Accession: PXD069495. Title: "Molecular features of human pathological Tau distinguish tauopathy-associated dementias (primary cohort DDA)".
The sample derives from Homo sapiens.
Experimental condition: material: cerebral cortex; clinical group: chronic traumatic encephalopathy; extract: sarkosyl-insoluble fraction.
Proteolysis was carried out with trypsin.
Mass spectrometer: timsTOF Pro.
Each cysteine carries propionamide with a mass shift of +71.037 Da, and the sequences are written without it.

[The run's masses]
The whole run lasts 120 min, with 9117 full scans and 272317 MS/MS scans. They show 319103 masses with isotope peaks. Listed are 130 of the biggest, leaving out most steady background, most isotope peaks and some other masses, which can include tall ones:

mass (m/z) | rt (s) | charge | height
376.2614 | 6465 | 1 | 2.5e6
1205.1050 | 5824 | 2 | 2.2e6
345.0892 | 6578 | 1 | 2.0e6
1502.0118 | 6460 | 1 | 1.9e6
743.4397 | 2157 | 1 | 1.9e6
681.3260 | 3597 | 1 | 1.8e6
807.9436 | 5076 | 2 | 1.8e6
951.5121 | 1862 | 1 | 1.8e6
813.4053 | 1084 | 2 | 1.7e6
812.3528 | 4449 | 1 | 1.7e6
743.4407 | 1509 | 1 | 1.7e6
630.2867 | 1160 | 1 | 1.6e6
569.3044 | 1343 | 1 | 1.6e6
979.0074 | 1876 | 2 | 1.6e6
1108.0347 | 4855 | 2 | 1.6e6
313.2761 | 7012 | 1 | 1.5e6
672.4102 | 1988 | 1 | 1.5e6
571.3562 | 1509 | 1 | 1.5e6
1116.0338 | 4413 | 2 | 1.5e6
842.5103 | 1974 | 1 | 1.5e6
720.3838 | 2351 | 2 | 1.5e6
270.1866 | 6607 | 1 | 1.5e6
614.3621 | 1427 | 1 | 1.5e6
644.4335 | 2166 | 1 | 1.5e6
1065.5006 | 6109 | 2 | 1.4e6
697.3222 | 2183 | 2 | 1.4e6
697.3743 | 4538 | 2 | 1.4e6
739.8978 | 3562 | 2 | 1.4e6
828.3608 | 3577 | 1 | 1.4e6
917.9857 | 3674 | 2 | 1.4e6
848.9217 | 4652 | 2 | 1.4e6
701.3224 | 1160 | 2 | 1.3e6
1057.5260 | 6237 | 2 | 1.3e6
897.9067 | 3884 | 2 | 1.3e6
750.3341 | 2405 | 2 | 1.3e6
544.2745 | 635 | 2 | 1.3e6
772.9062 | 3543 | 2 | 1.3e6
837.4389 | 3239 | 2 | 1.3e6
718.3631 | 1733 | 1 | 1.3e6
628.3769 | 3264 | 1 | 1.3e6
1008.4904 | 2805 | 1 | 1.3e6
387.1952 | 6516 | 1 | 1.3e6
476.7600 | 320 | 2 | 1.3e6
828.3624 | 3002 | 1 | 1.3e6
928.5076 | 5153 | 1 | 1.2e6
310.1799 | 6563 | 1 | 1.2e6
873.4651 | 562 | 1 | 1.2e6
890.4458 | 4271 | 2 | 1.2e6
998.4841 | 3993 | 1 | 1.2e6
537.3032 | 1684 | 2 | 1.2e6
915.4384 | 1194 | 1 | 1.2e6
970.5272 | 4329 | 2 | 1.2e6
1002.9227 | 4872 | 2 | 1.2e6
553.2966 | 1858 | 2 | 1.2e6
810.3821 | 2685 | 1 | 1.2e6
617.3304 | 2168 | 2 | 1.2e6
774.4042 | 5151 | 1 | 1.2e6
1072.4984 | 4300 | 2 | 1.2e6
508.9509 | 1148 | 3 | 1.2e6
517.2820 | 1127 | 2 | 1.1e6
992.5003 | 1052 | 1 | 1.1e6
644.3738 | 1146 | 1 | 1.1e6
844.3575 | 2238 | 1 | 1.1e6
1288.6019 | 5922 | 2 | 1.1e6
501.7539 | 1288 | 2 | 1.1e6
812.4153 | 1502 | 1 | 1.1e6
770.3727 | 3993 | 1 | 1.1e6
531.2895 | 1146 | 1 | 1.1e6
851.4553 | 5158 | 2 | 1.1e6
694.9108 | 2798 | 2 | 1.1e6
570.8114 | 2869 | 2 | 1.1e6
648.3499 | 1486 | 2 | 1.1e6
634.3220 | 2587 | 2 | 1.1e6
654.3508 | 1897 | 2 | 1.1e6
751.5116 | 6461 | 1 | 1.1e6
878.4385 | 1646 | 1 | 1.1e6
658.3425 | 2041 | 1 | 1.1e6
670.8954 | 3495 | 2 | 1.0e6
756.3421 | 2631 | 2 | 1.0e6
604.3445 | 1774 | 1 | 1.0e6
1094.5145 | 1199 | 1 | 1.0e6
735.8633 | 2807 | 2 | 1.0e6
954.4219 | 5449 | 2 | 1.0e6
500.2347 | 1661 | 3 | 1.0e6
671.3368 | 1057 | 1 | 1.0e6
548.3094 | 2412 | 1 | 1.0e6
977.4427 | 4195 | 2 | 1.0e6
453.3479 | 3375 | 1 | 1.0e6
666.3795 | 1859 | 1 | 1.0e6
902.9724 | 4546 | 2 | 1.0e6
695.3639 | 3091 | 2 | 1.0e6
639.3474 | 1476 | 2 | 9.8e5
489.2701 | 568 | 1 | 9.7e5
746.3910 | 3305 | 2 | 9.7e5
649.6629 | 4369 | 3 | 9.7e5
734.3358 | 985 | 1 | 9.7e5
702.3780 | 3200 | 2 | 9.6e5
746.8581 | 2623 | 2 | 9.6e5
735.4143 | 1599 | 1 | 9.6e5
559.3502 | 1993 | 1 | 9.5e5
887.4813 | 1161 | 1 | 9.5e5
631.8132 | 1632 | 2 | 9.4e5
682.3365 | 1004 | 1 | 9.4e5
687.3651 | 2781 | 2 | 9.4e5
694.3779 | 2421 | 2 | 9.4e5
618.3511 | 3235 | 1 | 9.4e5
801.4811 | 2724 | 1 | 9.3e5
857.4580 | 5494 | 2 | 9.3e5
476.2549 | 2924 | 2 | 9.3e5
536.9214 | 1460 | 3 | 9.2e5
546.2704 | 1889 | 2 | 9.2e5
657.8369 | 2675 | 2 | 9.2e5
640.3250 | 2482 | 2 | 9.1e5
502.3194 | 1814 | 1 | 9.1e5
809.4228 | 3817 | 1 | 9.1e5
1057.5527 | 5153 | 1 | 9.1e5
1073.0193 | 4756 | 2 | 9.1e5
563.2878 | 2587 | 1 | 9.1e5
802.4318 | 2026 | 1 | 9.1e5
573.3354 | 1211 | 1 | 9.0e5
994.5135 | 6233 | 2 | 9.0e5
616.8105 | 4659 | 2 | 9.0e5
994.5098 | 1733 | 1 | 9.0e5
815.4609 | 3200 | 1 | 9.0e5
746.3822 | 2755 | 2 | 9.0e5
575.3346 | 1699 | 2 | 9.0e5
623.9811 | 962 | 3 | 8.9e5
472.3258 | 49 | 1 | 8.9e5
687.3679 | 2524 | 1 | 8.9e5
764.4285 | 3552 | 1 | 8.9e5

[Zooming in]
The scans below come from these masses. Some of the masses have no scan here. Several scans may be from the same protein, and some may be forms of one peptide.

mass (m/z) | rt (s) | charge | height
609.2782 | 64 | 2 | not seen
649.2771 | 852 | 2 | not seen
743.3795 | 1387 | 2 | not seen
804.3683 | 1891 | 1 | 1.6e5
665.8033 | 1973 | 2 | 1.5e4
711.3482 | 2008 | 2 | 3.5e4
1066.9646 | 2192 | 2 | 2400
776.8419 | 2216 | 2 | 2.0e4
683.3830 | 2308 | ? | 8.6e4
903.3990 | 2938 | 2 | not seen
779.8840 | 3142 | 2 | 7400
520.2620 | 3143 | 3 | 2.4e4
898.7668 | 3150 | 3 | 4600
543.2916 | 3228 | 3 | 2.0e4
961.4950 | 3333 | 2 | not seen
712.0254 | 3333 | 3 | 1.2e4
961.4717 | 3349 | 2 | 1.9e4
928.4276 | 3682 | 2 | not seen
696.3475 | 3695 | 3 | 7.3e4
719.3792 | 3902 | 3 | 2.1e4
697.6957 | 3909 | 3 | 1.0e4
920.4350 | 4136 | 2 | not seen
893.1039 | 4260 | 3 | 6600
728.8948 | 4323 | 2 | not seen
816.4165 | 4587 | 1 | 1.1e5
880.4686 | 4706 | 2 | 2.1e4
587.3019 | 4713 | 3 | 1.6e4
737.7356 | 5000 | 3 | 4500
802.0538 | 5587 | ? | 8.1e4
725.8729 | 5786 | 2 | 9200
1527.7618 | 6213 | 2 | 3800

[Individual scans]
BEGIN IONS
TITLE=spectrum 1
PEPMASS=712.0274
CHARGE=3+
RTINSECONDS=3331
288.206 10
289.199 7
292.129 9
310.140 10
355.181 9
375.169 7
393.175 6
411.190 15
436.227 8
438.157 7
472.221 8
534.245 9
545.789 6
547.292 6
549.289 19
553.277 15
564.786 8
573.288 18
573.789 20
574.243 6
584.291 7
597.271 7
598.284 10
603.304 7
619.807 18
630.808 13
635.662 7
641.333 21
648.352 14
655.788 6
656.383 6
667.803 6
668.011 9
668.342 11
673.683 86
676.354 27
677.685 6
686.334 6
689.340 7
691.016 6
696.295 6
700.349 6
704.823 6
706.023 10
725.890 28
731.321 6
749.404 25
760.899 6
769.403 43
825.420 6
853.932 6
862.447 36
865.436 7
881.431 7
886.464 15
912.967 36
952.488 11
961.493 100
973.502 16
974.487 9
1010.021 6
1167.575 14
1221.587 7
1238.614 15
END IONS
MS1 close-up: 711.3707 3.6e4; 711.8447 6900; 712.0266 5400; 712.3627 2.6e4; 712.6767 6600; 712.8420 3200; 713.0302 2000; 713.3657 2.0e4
Peaks accounted for:
292.129,b3-H2O
310.140,b3
375.169,int TWS
393.175,b4-H2O
411.190,b4
472.221,int PTWS
549.289,y5
584.291,y11++
597.271,b5
619.807,y12++
641.333,y18+++
648.352,y6
668.342,int PPTWSV
673.683,y19+++
676.354,y13++
706.023,prec-H2O+++
725.890,y14++
749.404,y7
769.403,y15++
853.932,y16-NH3++
862.447,y16++
886.464,y8
912.967,y17++
952.488,y18-H2O++
961.493,y18++
973.502,y9
1010.021,y19++
1167.575,y11
1221.587,y12-NH3
1238.614,y12
Interpretation: DPPTWSVLAGHSHTVSDSIK (0.99)
From: Talin-2 (TLN2, Q9Y4G6)

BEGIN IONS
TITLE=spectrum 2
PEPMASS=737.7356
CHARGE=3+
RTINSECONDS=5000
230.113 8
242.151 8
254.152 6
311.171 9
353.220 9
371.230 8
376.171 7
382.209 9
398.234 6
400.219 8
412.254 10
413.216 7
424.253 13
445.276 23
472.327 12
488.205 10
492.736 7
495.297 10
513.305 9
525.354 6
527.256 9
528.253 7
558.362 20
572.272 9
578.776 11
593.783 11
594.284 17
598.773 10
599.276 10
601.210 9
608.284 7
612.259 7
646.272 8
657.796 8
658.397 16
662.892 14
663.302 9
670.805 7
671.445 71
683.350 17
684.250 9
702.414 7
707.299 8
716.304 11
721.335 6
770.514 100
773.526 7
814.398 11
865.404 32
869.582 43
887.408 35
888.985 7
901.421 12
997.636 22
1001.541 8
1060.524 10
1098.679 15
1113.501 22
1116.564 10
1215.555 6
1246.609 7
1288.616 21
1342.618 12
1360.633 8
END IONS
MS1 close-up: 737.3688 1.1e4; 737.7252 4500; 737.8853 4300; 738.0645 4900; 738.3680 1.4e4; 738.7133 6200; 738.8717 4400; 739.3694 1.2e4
Peaks accounted for:
230.113,int TQ
242.151,b3
382.209,b5-H2O
400.219,b5
412.254,int LINA
445.276,y4
495.297,b6-H2O
513.305,b6
558.362,y5
662.892,y12++
671.445,y6
770.514,y7
869.582,y8
887.408,b10
997.636,y9
1098.679,y10
1113.501,b12
1342.618,b14
Interpretation: LGAASLGSDDPETQVVLINAIK (0.99)
From: Talin-2 (TLN2, Q9Y4G6)

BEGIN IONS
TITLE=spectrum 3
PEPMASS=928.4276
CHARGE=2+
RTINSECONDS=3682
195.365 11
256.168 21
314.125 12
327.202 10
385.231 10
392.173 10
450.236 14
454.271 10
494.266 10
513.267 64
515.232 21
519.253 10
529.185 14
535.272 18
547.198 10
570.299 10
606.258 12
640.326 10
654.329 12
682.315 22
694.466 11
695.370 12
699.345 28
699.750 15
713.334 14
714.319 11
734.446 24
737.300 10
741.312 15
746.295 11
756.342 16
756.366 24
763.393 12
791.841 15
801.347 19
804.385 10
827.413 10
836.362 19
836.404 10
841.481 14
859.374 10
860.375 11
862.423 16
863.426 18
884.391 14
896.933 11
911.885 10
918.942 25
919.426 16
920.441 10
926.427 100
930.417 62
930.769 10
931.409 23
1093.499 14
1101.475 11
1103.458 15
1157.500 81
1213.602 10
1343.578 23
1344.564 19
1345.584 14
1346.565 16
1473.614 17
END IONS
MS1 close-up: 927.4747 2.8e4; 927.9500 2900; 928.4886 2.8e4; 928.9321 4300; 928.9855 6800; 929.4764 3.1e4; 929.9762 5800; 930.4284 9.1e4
Peaks accounted for:
256.168,b3
513.267,b5
535.272,y5
547.198,int EWGC
682.315,y6
699.345,b6
756.366,b7
791.841,y13-H2O++
836.362,y14++
884.391,y15-NH3++
919.426,prec-H2O++
926.427,y8
930.417,b8
1093.499,y10-CH4SO
1157.500,y10
1343.578,y11
Interpretation: ALAQEWGCPFM[Oxidation]ETSAK (0.99)
From: Ras-related protein Rap-2c (RAP2C, Q9Y3L5)

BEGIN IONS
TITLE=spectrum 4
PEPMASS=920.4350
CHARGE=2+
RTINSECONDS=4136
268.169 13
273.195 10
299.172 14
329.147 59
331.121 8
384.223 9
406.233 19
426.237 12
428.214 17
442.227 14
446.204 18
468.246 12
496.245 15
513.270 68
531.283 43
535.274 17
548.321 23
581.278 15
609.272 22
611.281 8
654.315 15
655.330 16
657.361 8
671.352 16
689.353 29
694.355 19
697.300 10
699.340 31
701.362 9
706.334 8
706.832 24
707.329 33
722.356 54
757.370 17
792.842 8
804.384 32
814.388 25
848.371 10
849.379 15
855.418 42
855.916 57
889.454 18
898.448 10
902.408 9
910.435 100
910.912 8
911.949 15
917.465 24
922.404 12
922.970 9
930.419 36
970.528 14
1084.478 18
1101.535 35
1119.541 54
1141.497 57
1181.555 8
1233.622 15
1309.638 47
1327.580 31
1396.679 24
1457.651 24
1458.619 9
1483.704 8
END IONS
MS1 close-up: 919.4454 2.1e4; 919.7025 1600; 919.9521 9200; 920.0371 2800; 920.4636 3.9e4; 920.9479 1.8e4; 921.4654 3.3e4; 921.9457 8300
Compared with scan 3, this peptide measures about 15.99 Da lighter. Recurring here: that scan's b5, b6, b8 and y5. Shifted by that mass: scan 3's y8 to 910.435, y10 to 1141.497, y11 to 1327.580.
Peaks accounted for:
329.147,int AQE
384.223,b4
406.233,y4
442.227,int LAQE
496.245,b5-NH3
513.270,b5
535.274,y5
671.352,a6
699.340,b6
792.842,y13++
910.435,y8
930.419,b8
1084.478,y9
1141.497,y10
1327.580,y11
Interpretation: ALAQEWGCPFMETSAK (0.99)
From: Ras-related protein Rap-2c (RAP2C, Q9Y3L5)

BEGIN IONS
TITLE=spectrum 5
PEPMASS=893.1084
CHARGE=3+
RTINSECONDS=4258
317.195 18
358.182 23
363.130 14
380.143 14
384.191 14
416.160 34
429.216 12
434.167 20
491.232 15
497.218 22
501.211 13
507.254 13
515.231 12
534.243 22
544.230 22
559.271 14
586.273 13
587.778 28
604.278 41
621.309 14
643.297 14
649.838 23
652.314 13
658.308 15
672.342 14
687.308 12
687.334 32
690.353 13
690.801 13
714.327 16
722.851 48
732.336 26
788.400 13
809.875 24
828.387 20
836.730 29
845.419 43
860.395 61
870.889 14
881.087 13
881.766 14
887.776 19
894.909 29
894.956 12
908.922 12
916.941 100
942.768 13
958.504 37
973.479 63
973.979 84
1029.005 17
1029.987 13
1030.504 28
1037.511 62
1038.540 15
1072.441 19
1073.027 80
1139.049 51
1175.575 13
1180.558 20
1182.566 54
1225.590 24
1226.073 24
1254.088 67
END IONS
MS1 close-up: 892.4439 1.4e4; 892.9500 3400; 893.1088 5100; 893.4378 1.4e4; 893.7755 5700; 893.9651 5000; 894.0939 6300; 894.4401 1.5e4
Peaks accounted for:
317.195,y3
384.191,b5-H2O
429.216,y8-NH3++
515.231,b6-H2O
559.271,y10++
586.273,b7-H2O
587.778,y11++
604.278,b7
643.297,y12-NH3++
687.334,y13++
714.327,b8-H2O
722.851,y14++
732.336,b8
809.875,y15++
828.387,b9-NH3
845.419,b9
860.395,y16++
916.941,y17++
958.504,b10
973.479,y18++
973.979,y18++ 13C
1029.005,y19-NH3++
1037.511,y19++
1073.027,y20++
1225.590,y23++
1254.088,y24++
Interpretation: AVGSSMAQLLTCAAQGNEHYTGVAAR (0.99)
From: Talin-2 (TLN2, Q9Y4G6)

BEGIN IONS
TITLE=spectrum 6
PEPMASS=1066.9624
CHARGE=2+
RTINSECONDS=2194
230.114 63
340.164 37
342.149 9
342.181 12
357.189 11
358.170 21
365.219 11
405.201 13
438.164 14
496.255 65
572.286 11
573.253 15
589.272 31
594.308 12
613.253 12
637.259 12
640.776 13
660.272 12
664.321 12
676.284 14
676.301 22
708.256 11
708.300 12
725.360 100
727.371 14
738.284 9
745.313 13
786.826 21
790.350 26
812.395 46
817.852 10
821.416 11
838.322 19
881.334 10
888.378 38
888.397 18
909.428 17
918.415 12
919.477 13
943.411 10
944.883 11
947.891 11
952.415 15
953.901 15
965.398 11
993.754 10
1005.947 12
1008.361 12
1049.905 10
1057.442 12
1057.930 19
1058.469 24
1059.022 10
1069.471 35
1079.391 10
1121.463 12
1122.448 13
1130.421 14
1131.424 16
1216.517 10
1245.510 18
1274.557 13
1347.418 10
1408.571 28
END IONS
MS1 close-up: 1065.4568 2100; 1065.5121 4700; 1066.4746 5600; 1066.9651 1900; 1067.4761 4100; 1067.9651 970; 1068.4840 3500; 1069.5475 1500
Peaks accounted for:
230.114,y2
340.164,y3-H2O
342.181,int NVQ
358.170,y3
496.255,int PGNVQ
589.272,b6
676.301,b7
725.360,y7
790.350,b9
812.395,y8
918.415,b11
1058.469,prec-NH3++
1408.571,b16
Interpretation: NAAFGQSGGAGSDSNSPGNVQPN (0.90)
From: YTH domain-containing family protein 1 (YTHDF1, Q9BYJ9)

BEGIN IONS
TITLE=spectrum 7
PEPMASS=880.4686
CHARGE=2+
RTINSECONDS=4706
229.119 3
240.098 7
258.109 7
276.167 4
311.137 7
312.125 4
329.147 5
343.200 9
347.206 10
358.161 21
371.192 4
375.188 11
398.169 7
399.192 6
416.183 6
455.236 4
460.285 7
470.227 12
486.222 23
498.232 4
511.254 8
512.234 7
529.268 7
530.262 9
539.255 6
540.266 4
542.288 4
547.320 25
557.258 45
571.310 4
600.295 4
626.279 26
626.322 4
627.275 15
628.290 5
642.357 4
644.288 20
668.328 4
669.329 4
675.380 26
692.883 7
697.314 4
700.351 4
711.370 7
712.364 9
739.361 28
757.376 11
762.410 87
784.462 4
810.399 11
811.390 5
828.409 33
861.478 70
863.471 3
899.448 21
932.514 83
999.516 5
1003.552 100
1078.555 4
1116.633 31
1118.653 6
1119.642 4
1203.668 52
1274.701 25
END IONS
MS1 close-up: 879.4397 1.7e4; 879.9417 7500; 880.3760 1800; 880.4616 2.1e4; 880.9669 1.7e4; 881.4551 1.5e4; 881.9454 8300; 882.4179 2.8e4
Peaks accounted for:
229.119,b2
240.098,int EQ-H2O
258.109,int EQ
276.167,y2
311.137,int EQA-H2O
329.147,int EQA
343.200,int ASLA
347.206,y3
358.161,b3
371.192,int IEQ
460.285,y4
486.222,b4
547.320,y5
557.258,b5
626.279,b6-H2O
644.288,b6
675.380,y6
692.883,y14-H2O++
739.361,b7-H2O
757.376,b7
762.410,y7
810.399,b8-H2O
811.390,b8-NH3
828.409,b8
861.478,y8
899.448,b9
932.514,y9
1003.552,y10
1116.633,y11
1203.668,y12
1274.701,y13
Interpretation: DIEQASLAAVSQSLATR (0.99)
From: Talin-2 (TLN2, Q9Y4G6)

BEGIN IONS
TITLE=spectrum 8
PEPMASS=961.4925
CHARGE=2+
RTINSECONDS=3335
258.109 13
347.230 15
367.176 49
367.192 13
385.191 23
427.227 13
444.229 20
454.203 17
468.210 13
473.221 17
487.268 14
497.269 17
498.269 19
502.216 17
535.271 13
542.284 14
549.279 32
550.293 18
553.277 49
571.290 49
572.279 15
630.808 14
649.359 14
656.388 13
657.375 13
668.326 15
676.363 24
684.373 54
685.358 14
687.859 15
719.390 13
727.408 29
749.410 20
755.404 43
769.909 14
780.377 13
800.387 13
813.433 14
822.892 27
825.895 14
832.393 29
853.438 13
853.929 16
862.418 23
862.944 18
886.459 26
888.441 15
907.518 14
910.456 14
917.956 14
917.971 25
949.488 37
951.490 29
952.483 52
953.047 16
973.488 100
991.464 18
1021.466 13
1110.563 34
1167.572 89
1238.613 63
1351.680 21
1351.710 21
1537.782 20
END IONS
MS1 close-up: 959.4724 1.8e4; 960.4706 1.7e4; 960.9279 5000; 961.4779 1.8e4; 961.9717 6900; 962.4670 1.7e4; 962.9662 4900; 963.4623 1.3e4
Relative to scan 1, this peptide measures about 212.09 Da lighter. Shared peaks include scan 1's y5, y7, y8, y9, y11, y12 and y13++. Shifted by that mass: that scan's b5 to 385.191 (b3 here).
Peaks accounted for:
347.230,y3
367.176,b3-H2O
385.191,b3
454.203,b4-H2O
549.279,y5
553.277,b5-H2O
571.290,b5
676.363,y13++
684.373,b6
749.410,y7
755.404,b7
822.892,b16-H2O++
853.438,y16-H2O++
853.929,y16-NH3++
886.459,y8
888.441,b17++
949.488,b9
952.483,prec-H2O++
973.488,y9
1110.563,y10
1167.572,y11
1238.613,y12
1351.710,y13
1537.782,y15
Interpretation: PTWSVLAGHSHTVSDSIK (0.99)
From: Talin-2 (TLN2, Q9Y4G6)

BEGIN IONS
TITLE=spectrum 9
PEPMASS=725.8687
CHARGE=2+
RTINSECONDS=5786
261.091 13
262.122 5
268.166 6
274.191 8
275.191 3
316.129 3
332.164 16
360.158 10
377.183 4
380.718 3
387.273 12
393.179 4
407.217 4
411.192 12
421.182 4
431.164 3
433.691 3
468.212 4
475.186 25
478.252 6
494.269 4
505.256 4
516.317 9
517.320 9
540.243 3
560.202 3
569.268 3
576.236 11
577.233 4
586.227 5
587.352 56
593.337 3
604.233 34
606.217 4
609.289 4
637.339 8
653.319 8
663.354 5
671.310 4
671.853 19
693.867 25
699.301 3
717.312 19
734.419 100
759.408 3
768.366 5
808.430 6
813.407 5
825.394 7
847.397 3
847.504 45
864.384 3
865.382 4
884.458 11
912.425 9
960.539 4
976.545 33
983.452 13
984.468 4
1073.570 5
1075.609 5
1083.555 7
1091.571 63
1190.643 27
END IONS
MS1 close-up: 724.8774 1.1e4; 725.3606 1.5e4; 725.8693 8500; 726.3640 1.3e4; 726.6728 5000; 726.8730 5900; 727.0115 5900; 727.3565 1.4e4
Peaks accounted for:
261.091,b2
274.191,y2
332.164,a3
360.158,b3
387.273,y3
475.186,b4
516.317,y4
576.236,a5
587.352,y5
604.233,b5
653.319,b6-CH4SO
693.867,prec-CH4SO++
699.301,b6-H2O
717.312,b6
734.419,y6
847.504,y7
864.384,b7
976.545,y8
1073.570,y9-H2O
1091.571,y9
1190.643,y10
Interpretation: [Delta:H(2)C(2)]-SM[Oxidation]VDELFAEIVR (0.85) or anything else (0.15)
From: Ras-related protein Rap-2c (RAP2C, Q9Y3L5)

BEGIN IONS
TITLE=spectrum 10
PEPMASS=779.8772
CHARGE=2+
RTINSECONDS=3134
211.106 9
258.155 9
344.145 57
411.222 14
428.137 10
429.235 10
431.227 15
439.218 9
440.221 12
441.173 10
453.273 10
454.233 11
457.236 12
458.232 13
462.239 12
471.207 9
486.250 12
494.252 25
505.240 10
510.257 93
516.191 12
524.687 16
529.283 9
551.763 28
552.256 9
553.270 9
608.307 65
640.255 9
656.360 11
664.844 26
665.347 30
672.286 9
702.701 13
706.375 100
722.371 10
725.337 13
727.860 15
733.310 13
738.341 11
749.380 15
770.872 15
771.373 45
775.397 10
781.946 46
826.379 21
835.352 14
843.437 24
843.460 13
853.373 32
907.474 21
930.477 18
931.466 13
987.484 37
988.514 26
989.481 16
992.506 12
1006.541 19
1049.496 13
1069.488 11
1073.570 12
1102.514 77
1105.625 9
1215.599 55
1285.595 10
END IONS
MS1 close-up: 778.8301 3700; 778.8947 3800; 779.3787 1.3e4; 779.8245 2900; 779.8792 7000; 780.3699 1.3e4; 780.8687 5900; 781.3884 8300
Peaks accounted for:
344.145,b3
429.235,a4
431.227,int PVSF
439.218,b4-H2O
457.236,b4
494.252,y9++
510.257,y4
551.763,y10++
608.307,y11++
664.844,y12++
665.347,y12++ 13C
706.375,y6
722.371,y13++
770.872,prec-H2O++
771.373,prec-NH3++
835.352,b8-H2O
843.437,y7
853.373,b8
930.477,y8
987.484,y9
1049.496,b10
1102.514,y10
1215.599,y11
Interpretation: DDILN[Deamidated]GSHPVSFEK (0.99)
From: Talin-2 (TLN2, Q9Y4G6)

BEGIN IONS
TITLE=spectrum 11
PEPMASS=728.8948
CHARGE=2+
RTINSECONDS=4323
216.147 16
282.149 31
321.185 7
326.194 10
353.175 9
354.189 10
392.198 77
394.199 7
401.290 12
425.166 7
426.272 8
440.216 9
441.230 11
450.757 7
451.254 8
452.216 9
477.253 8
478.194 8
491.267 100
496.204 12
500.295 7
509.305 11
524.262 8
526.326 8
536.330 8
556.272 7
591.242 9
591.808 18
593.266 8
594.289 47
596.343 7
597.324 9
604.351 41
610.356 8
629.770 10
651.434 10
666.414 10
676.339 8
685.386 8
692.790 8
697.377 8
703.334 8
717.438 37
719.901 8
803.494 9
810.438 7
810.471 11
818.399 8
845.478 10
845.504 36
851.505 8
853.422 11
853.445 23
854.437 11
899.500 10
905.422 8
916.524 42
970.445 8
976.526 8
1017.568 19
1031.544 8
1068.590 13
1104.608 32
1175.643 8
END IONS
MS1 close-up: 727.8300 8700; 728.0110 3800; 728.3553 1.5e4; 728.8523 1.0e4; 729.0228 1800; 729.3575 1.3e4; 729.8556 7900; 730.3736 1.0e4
Peaks accounted for:
282.149,b3
392.198,y3
426.272,int AQLL
440.216,b5
491.267,y4
500.295,y9-H2O++
594.289,b7-H2O
604.351,y5
717.438,y6
719.901,prec-H2O++
845.504,y7
853.445,b9
899.500,y8-NH3
916.524,y8
1017.568,y9
1104.608,y10
1175.643,y11
Interpretation: [Gln->pyro-Glu]-QVAASTAQLLVACK (0.99)
From: Talin-2 (TLN2, Q9Y4G6) (or a close relative)

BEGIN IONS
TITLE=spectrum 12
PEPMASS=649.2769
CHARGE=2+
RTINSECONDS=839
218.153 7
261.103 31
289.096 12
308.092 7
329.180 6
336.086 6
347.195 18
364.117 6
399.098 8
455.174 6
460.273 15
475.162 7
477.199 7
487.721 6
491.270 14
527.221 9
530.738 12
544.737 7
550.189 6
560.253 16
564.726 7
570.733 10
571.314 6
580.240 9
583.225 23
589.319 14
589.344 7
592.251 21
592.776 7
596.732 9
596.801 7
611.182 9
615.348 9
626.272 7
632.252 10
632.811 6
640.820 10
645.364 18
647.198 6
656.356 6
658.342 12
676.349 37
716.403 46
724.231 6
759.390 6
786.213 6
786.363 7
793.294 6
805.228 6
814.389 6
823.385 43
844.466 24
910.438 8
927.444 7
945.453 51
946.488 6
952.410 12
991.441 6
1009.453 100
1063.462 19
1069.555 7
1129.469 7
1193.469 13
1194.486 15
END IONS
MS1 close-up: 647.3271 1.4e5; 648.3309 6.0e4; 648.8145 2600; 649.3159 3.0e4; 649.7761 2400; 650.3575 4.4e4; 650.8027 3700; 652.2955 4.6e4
Peaks accounted for:
218.153,y2
261.103,a2
289.096,b2
329.180,y3-H2O
347.195,y3
364.117,int EM[Oxidation]S
460.273,y4
475.162,b4
477.199,int M[Oxidation]SEI
560.253,y10-CH4SO++
571.314,y5-H2O
589.319,y5
592.251,y10++
658.342,y6-H2O
676.349,y6
759.390,y7-CH4SO
823.385,y7
945.453,y9-CH4SO
991.441,y9-H2O
1009.453,y9
Interpretation: NCGEM[Oxidation]SEIEAK (0.99)
From: Talin-2 (TLN2, Q9Y4G6)

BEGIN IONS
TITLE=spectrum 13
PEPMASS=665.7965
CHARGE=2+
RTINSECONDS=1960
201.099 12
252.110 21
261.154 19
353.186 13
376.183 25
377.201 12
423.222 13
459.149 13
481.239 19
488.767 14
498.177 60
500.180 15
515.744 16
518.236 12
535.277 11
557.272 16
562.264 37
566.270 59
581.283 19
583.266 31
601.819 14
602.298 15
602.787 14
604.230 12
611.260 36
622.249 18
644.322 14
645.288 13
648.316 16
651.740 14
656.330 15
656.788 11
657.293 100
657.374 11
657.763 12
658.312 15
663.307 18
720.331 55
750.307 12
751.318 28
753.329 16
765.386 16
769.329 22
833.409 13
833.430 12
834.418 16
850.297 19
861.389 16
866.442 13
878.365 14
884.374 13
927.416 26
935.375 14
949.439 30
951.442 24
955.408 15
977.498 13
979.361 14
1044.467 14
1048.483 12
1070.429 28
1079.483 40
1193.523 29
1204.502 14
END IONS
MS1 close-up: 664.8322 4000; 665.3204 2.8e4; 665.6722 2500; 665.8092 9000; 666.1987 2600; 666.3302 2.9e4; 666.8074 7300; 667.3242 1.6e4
Peaks accounted for:
252.110,b2
261.154,y2
376.183,y3
498.177,b4
562.264,y4
583.266,a5
611.260,b5
656.788,prec-H2O++
663.307,y5
720.331,y6
751.318,b7-H2O
769.329,b7
833.409,y7
927.416,a8
955.408,b8
1070.429,b9
1079.483,y9
1193.523,y10
Interpretation: HNMDIGTWDNK (0.99)
From: YTH domain-containing family protein 1 (YTHDF1, Q9BYJ9) (or a close relative)

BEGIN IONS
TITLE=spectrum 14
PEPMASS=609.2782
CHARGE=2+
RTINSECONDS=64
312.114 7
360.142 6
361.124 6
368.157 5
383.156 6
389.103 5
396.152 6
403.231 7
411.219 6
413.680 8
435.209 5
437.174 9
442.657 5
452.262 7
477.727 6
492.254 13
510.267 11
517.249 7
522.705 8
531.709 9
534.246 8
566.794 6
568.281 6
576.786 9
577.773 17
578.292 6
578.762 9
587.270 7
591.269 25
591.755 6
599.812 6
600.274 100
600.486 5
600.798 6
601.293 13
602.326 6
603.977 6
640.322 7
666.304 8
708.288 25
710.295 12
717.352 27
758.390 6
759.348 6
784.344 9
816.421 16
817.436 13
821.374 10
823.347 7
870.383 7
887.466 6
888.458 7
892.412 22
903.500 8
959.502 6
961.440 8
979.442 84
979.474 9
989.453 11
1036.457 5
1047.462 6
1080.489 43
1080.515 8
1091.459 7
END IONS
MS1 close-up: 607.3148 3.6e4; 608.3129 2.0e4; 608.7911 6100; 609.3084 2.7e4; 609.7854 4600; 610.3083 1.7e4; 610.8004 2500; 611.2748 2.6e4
Peaks accounted for:
492.254,b5-H2O
510.267,b5
534.246,y4
600.274,prec-H2O++
666.304,b6-H2O
708.288,y5
821.374,y6
892.412,y7
961.440,y8-H2O
979.442,y8
1080.489,y9
Interpretation: HTSALCNACR (0.99)
From: Talin-2 (TLN2, Q9Y4G6)
Likely co-fragmented peptide: EEAAVDAQQQK/2 at m/z 608.79, with y3 403.231, y5 602.326, y6 717.352, y7 816.421

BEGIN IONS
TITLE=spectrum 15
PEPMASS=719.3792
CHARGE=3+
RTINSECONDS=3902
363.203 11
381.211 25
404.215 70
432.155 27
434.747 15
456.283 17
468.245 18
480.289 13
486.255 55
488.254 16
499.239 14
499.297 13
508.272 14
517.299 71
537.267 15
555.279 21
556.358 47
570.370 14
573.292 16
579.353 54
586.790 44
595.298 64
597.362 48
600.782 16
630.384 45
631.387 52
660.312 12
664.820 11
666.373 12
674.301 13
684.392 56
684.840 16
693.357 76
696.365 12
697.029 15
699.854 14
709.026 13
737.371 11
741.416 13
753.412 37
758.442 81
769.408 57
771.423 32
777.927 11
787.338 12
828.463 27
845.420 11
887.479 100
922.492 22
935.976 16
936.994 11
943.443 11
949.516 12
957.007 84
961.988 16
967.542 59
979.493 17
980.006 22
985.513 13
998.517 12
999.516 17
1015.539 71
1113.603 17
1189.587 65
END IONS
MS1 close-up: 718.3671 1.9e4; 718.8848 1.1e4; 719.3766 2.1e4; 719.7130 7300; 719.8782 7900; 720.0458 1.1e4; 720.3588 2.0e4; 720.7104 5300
Peaks accounted for:
404.215,y4
432.155,int CQE
486.255,int PTISS
499.297,y5-H2O
508.272,y9++
517.299,y5
579.353,b6-H2O
586.790,y10-NH3++
595.298,y10++
597.362,b6
630.384,y6
666.373,b7-H2O
684.392,b7
684.840,y12-NH3++
693.357,y12++
741.416,y7-NH3
753.412,b8-H2O
758.442,y7
771.423,b8
887.479,y8
935.976,y17++
967.542,b10
979.493,y18++
998.517,y9-NH3
1015.539,y9
1189.587,y10
Interpretation: VVSPTISSPVCQEQLIEAGK (0.99)
From: Talin-2 (TLN2, Q9Y4G6)

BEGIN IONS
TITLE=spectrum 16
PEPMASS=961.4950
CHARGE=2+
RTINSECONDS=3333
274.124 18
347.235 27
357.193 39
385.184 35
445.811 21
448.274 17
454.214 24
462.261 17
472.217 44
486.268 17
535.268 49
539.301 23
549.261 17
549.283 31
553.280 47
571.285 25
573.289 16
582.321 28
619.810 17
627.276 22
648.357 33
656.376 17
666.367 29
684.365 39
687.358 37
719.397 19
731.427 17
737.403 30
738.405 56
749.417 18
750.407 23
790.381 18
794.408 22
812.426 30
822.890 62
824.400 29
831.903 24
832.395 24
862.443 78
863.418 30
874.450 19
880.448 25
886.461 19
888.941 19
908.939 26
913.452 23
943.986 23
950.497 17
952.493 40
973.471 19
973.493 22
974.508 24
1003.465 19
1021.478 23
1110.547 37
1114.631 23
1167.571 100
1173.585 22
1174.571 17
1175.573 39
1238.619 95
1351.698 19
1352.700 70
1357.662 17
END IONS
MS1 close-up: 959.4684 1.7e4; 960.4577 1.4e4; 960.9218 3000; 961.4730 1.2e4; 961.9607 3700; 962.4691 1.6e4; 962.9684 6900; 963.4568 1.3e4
The same precursor as scan 8 and at about the same time. Shared peaks include scan 8's y5, y7, y8, y9, y10, y11, y12 and y13.
Peaks accounted for:
347.235,y3
357.193,a3
385.184,b3
454.214,b4-H2O
462.261,y4
472.217,b4
486.268,int WSVL
549.283,y5
553.280,b5-H2O
571.285,b5
619.810,y12++
648.357,y6
656.376,a6
666.367,b6-H2O
684.365,b6
687.358,b13++
737.403,b7-H2O
749.417,y7
794.408,b8-H2O
812.426,b8
822.890,b16-H2O++
831.903,b16++
862.443,y16++
886.461,y8
952.493,prec-H2O++
973.493,y9
1110.547,y10
1167.571,y11
1173.585,b11
1238.619,y12
1351.698,y13
Interpretation: PTWSVLAGHSHTVSDSIK (0.99)
From: Talin-2 (TLN2, Q9Y4G6)

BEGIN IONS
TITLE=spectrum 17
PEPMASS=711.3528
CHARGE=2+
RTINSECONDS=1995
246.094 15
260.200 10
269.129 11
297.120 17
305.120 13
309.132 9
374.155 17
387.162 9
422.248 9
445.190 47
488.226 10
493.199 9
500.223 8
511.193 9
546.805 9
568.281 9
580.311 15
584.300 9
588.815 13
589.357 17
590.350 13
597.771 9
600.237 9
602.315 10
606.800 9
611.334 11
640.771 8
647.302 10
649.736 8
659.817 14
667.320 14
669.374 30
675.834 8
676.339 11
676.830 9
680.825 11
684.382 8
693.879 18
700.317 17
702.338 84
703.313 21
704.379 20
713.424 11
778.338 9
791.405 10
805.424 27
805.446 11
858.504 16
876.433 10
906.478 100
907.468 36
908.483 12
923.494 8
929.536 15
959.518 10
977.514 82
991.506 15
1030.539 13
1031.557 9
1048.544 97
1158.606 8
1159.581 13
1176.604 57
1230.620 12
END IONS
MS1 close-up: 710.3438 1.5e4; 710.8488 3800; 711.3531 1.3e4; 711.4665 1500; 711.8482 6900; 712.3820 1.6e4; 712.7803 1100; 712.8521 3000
Peaks accounted for:
246.094,b2
260.200,y2
374.155,b3
445.190,b4
588.815,y11++
589.357,y5
600.237,b6-NH3
667.320,y12-NH3++
675.834,y12++
676.339,y12++ 13C
700.317,b7-H2O
702.338,prec-H2O++
704.379,y6
805.424,y7
906.478,y8
959.518,y9-H2O
977.514,y9
1030.539,y10-H2O
1048.544,y10
1158.606,y11-H2O
1159.581,y11-NH3
1176.604,y11
Interpretation: ACQAATTDSELLK (0.99)
From: Talin-2 (TLN2, Q9Y4G6)

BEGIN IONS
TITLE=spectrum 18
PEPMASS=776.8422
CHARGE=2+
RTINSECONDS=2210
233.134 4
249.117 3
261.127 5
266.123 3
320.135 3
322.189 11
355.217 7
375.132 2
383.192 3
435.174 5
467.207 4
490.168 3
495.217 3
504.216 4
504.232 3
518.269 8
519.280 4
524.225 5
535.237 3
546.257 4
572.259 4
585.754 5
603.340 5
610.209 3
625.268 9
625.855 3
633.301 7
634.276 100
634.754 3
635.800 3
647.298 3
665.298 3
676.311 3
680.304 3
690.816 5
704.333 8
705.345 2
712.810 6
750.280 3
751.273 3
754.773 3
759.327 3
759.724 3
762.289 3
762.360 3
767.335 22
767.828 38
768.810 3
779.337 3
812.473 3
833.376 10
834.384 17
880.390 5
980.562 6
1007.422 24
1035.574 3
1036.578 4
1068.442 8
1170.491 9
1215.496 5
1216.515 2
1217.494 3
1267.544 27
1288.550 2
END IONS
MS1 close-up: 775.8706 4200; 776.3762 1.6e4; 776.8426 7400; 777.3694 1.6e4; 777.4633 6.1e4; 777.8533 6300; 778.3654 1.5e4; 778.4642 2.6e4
Peaks accounted for:
375.132,int CEA
383.192,b4
495.217,y8-H2O++
504.216,y8++
518.269,y4
546.257,b5
585.754,y9++
625.268,y10-H2O++
633.301,y5
634.276,y10++
690.816,y11++
704.333,y6
750.280,int PYCEAD
767.828,prec-H2O++
833.376,y7
1007.422,y8
1170.491,y9
1267.544,y10
Interpretation: DGLPYCEADYHAK (0.99)
From: Actin-binding LIM protein 2 (ABLIM2, Q6H8Q1)

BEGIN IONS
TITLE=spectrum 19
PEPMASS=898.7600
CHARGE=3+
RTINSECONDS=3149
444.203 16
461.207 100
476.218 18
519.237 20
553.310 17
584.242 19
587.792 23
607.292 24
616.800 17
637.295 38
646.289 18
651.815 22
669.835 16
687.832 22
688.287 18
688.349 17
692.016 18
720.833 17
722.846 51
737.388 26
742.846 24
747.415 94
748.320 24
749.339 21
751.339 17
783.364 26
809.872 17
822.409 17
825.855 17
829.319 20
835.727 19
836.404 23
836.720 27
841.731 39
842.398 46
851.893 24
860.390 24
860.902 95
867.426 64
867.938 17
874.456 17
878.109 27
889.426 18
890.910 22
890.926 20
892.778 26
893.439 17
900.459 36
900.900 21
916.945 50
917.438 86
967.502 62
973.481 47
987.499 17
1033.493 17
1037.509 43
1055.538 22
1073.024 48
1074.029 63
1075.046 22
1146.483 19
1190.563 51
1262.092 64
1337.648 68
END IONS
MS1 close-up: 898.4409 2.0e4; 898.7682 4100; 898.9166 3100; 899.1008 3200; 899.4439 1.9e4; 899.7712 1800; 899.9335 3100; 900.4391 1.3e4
Peaks accounted for:
587.792,y11++
651.815,y12++
722.846,y14++
737.388,y7
748.320,b8
809.872,y15++
841.731,y24+++
851.893,y16-NH3++
860.390,y16++
874.456,y8
916.945,y17++
973.481,y18++
1037.509,y19++
1073.024,y20++
1262.092,y24++
Interpretation: AVGSSM[Oxidation]AQLLTCAAQGNEHYTGVAAR selected as M+1 (0.90)
From: Talin-2 (TLN2, Q9Y4G6)

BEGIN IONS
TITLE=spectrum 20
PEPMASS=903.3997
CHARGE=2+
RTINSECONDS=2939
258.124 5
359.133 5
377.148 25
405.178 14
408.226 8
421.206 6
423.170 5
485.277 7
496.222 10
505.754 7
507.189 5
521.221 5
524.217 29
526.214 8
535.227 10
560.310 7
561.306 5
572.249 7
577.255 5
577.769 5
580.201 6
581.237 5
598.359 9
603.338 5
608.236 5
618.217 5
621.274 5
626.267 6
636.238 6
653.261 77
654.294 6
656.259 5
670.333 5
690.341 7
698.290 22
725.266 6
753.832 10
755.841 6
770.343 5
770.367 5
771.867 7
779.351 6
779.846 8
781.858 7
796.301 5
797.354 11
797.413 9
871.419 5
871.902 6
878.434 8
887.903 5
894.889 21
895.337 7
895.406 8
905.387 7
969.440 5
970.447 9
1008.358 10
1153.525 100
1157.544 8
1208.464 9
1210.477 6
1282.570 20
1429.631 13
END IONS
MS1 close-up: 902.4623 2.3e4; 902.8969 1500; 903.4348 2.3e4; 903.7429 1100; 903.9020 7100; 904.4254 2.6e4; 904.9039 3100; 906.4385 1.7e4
Peaks accounted for:
359.133,b3-H2O
377.148,b3
405.178,int QFE
423.170,int M[Oxidation]QF
496.222,a4
507.189,b4-NH3
524.217,b4
535.227,y4
636.238,b5-NH3
653.261,b5
698.290,y5
770.343,y13-H2O++
779.351,y13++
779.846,y13++ 13C
797.354,y6
894.889,prec-NH3++
969.440,y8
1153.525,y10
1282.570,y11
1429.631,y12
Interpretation: TM[Oxidation]QFEPSTAVYDACR (0.99)
From: Talin-2 (TLN2, Q9Y4G6)

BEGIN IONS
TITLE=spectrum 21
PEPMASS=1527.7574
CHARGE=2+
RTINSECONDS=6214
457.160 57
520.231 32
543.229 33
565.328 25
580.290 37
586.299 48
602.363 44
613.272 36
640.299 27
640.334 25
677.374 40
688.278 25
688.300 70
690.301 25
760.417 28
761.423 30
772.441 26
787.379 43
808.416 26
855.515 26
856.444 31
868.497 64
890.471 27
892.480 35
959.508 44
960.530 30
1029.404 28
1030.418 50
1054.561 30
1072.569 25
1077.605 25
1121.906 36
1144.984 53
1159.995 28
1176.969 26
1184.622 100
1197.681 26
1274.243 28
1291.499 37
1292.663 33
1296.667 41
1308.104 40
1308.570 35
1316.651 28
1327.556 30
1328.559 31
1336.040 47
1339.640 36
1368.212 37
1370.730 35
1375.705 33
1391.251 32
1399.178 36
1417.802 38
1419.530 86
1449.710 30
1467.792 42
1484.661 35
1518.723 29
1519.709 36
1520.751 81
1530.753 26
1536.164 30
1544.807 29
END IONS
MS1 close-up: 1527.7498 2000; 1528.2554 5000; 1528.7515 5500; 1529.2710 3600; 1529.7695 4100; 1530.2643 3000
Peaks accounted for:
688.300,b6
760.417,y8
808.416,y17++
856.444,y18-NH3++
959.508,y11
1029.404,b9
1308.570,b12-H2O
1375.705,y27-NH3++
1518.723,prec-H2O++
1544.807,y16
Interpretation: GTEWVDPEDPTVIAETELLGAAASIEAAAK (0.60) or anything else (0.40)
From: Talin-2 (TLN2, Q9Y4G6), if the peptide is right

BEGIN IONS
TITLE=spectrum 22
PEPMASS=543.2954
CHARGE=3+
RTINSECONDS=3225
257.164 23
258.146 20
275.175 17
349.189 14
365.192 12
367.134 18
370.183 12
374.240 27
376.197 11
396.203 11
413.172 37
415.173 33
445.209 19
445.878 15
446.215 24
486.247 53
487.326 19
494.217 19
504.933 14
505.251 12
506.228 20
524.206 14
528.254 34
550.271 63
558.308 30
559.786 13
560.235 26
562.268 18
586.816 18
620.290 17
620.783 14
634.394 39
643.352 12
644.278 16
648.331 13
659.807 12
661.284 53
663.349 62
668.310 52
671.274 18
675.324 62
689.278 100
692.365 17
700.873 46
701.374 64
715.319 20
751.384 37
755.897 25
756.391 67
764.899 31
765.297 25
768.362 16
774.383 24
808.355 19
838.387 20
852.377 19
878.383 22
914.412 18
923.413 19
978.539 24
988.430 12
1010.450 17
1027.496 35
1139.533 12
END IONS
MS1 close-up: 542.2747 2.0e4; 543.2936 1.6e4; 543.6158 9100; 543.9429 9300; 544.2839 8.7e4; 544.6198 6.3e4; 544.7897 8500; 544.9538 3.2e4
Peaks accounted for:
258.146,y2-NH3
275.175,y2
365.192,int LGHG
374.240,y3
487.326,y4
558.308,y9++
562.268,b10-H2O++
586.816,y10++
634.394,y5
643.352,y11++
692.365,y12-NH3++
700.873,y12++
701.374,y12++ 13C
755.897,y13-H2O++
756.391,y13-NH3++
764.899,y13++
978.539,y8
Interpretation: VQDLGHGCIFLVQK (0.99)
From: Talin-2 (TLN2, Q9Y4G6)

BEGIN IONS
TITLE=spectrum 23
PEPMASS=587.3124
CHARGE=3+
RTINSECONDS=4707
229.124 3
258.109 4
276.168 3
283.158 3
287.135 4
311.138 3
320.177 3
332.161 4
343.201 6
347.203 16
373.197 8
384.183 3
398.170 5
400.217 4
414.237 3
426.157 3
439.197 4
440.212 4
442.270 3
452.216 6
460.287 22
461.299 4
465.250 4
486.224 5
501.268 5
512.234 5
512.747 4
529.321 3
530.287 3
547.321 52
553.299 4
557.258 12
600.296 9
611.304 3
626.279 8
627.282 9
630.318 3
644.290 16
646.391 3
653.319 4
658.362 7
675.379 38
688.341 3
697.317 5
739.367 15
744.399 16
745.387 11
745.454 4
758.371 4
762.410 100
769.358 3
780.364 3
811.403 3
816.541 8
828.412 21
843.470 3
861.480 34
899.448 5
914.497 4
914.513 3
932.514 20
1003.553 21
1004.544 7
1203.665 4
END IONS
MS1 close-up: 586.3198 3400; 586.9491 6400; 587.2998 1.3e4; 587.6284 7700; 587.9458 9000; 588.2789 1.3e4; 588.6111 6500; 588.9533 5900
The same neutral mass as scan 7, at another charge and at about the same time. The peaks in common include that scan's y4, y5, y6, y7, y8, y9, y10 and y12.
Peaks accounted for:
258.109,int EQ
276.168,y2
287.135,int QAS
343.201,int ASLA
347.203,y3
373.197,y7-NH3++
400.217,int QASL
460.287,y4
486.224,b4
547.321,y5
557.258,b5
626.279,b6-H2O
644.290,b6
675.379,y6
739.367,b7-H2O
744.399,y7-H2O
745.387,y7-NH3
762.410,y7
828.412,b8
843.470,y8-H2O
861.480,y8
899.448,b9
914.513,y9-H2O
932.514,y9
1003.553,y10
1203.665,y12
Interpretation: DIEQASLAAVSQSLATR (0.99)
From: Talin-2 (TLN2, Q9Y4G6)

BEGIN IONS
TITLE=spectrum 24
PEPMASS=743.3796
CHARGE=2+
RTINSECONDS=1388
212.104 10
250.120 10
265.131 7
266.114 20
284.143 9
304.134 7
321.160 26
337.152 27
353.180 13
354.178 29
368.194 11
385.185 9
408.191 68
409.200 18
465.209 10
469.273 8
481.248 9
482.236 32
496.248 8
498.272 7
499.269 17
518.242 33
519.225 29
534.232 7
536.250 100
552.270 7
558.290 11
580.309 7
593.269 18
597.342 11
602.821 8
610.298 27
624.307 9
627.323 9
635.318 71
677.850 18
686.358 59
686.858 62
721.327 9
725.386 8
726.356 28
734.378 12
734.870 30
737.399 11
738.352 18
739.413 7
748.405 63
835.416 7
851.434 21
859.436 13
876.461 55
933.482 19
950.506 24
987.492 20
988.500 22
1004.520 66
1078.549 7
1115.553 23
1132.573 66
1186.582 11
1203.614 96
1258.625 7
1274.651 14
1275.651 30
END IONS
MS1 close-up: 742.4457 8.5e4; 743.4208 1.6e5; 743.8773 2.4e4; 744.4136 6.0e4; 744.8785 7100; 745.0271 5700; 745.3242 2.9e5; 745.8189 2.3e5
Peaks accounted for:
212.104,b2
265.131,b3-H2O
266.114,b3-NH3
304.134,y2-NH3
321.160,y2
337.152,b4-NH3
354.178,b4
368.194,int PAAQ
385.185,int QQQ
408.191,y3
465.209,b5-NH3
482.236,b5
518.242,y4-H2O
519.225,y4-NH3
536.250,y4
593.269,b6-NH3
610.298,b6
624.307,int PAAQQQ
635.318,y5
677.850,y12-NH3++
686.358,y12++
686.858,y12++ 13C
721.327,b7-NH3
734.378,prec-H2O++
734.870,prec-NH3++
738.352,b7
748.405,y6
851.434,b8
859.436,y7-NH3
876.461,y7
933.482,b9-NH3
950.506,b9
987.492,y8-NH3
988.500,y8-NH3 13C
1004.520,y8
1115.553,y9-NH3
1132.573,y9
1186.582,y10-NH3
1203.614,y10
1274.651,y11
Interpretation: NPAAQQQLVQSCK (0.99)
From: Talin-2 (TLN2, Q9Y4G6)

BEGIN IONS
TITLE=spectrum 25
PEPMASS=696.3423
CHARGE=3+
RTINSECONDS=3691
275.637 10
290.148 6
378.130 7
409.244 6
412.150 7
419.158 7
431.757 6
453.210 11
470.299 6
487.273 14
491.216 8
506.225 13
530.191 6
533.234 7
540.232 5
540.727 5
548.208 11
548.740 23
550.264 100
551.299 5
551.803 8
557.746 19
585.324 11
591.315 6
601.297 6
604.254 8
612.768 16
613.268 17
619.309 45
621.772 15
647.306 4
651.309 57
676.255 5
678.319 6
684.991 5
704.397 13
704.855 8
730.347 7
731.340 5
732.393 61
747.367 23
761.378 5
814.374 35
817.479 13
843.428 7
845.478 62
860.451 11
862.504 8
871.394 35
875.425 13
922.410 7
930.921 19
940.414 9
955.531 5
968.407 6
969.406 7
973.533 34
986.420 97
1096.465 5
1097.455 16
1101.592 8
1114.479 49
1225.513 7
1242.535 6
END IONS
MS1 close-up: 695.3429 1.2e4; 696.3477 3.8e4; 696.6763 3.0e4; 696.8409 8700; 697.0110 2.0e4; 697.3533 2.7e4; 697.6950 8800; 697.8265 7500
Peaks accounted for: -
Interpretation: no peptide assigned

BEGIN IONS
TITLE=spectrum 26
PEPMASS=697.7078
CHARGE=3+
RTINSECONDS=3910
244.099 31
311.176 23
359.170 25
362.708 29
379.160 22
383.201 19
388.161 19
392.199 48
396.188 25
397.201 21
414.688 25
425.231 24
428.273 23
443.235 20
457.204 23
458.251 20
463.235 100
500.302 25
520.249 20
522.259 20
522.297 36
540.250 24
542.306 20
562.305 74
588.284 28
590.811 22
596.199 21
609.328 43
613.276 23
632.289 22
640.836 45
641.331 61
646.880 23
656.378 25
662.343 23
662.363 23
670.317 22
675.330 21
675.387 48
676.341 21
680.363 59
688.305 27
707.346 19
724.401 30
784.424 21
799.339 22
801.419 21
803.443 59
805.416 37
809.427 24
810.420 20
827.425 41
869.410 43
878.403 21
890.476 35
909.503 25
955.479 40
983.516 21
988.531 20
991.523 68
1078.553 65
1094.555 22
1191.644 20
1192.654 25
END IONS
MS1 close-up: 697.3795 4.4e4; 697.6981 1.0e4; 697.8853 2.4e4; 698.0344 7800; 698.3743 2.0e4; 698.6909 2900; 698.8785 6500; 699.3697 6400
Peaks accounted for:
392.199,y3
463.235,y4
562.305,y5
675.387,y6
803.443,y7
890.476,y8
991.523,y9
1078.553,y10
1191.644,y11
1192.654,y11 13C
Interpretation: VIAAATQCALSTSQLVACAK (0.90)
From: Talin-2 (TLN2, Q9Y4G6)

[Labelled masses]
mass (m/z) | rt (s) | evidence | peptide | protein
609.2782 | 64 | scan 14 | HTSALCNACR | TLN2
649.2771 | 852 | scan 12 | NCGEM[Oxidation]SEIEAK | TLN2
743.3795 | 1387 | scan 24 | NPAAQQQLVQSCK | TLN2
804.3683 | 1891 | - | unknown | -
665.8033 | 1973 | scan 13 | HNMDIGTWDNK | YTHDF1 (or a close relative)
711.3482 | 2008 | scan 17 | ACQAATTDSELLK | TLN2
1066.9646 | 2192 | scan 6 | NAAFGQSGGAGSDSNSPGNVQPN | YTHDF1
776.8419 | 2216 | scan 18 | DGLPYCEADYHAK | ABLIM2
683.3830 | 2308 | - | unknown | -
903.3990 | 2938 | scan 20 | TM[Oxidation]QFEPSTAVYDACR | TLN2
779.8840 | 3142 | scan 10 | DDILN[Deamidated]GSHPVSFEK | TLN2
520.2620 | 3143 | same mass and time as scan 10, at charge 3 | DDILN[Deamidated]GSHPVSFEK | TLN2
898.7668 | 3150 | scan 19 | AVGSSM[Oxidation]AQLLTCAAQGNEHYTGVAAR selected as M+1 | TLN2
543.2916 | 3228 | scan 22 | VQDLGHGCIFLVQK | TLN2
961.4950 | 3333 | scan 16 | PTWSVLAGHSHTVSDSIK | TLN2
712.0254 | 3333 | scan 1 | DPPTWSVLAGHSHTVSDSIK | TLN2
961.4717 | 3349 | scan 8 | PTWSVLAGHSHTVSDSIK | TLN2
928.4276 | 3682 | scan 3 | ALAQEWGCPFM[Oxidation]ETSAK | RAP2C
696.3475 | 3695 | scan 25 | unknown | -
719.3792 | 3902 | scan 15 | VVSPTISSPVCQEQLIEAGK | TLN2
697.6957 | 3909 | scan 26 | VIAAATQCALSTSQLVACAK | TLN2
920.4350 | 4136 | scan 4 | ALAQEWGCPFMETSAK | RAP2C
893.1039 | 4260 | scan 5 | AVGSSMAQLLTCAAQGNEHYTGVAAR | TLN2
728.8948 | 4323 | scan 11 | [Gln->pyro-Glu]-QVAASTAQLLVACK | TLN2 (or a close relative)
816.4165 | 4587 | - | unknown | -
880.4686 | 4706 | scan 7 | DIEQASLAAVSQSLATR | TLN2
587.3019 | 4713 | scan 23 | DIEQASLAAVSQSLATR | TLN2
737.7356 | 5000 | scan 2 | LGAASLGSDDPETQVVLINAIK | TLN2
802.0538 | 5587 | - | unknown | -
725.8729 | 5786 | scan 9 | [Delta:H(2)C(2)]-SM[Oxidation]VDELFAEIVR | RAP2C
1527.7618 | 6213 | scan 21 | GTEWVDPEDPTVIAETELLGAAASIEAAAK (uncertain) | TLN2, if the peptide is right

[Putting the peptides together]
- Scans 1, 2, 5, 7, 8, 10, 11, 12, 14, 15, 16, 17, 19, 20, 22, 23, 24 and 26: 15 peptides of Talin-2 (TLN2, Q9Y4G6). These scans cover residues 18-32, 223-236, 288-298, 705-744, 756-768, 947-959, 1099-1124, 1503-1512, 1628-1647, 1676-1692, 1921-1934, 2065-2086 and 2431-2444 of its 2542 residues. 1 of the peptides could also come from a close relative. Scan 21 may belong here too.
- Scans 3, 4 and 9: 2 peptides of Ras-related protein Rap-2c (RAP2C, Q9Y3L5). These scans cover residues 133-148 and 151-162 of its 183 residues.
- Scans 6 and 13: 2 peptides of YTH domain-containing family protein 1 (YTHDF1, Q9BYJ9). These scans cover residues 267-277 and 335-357 of its 559 residues. 1 of the peptides could also come from a close relative.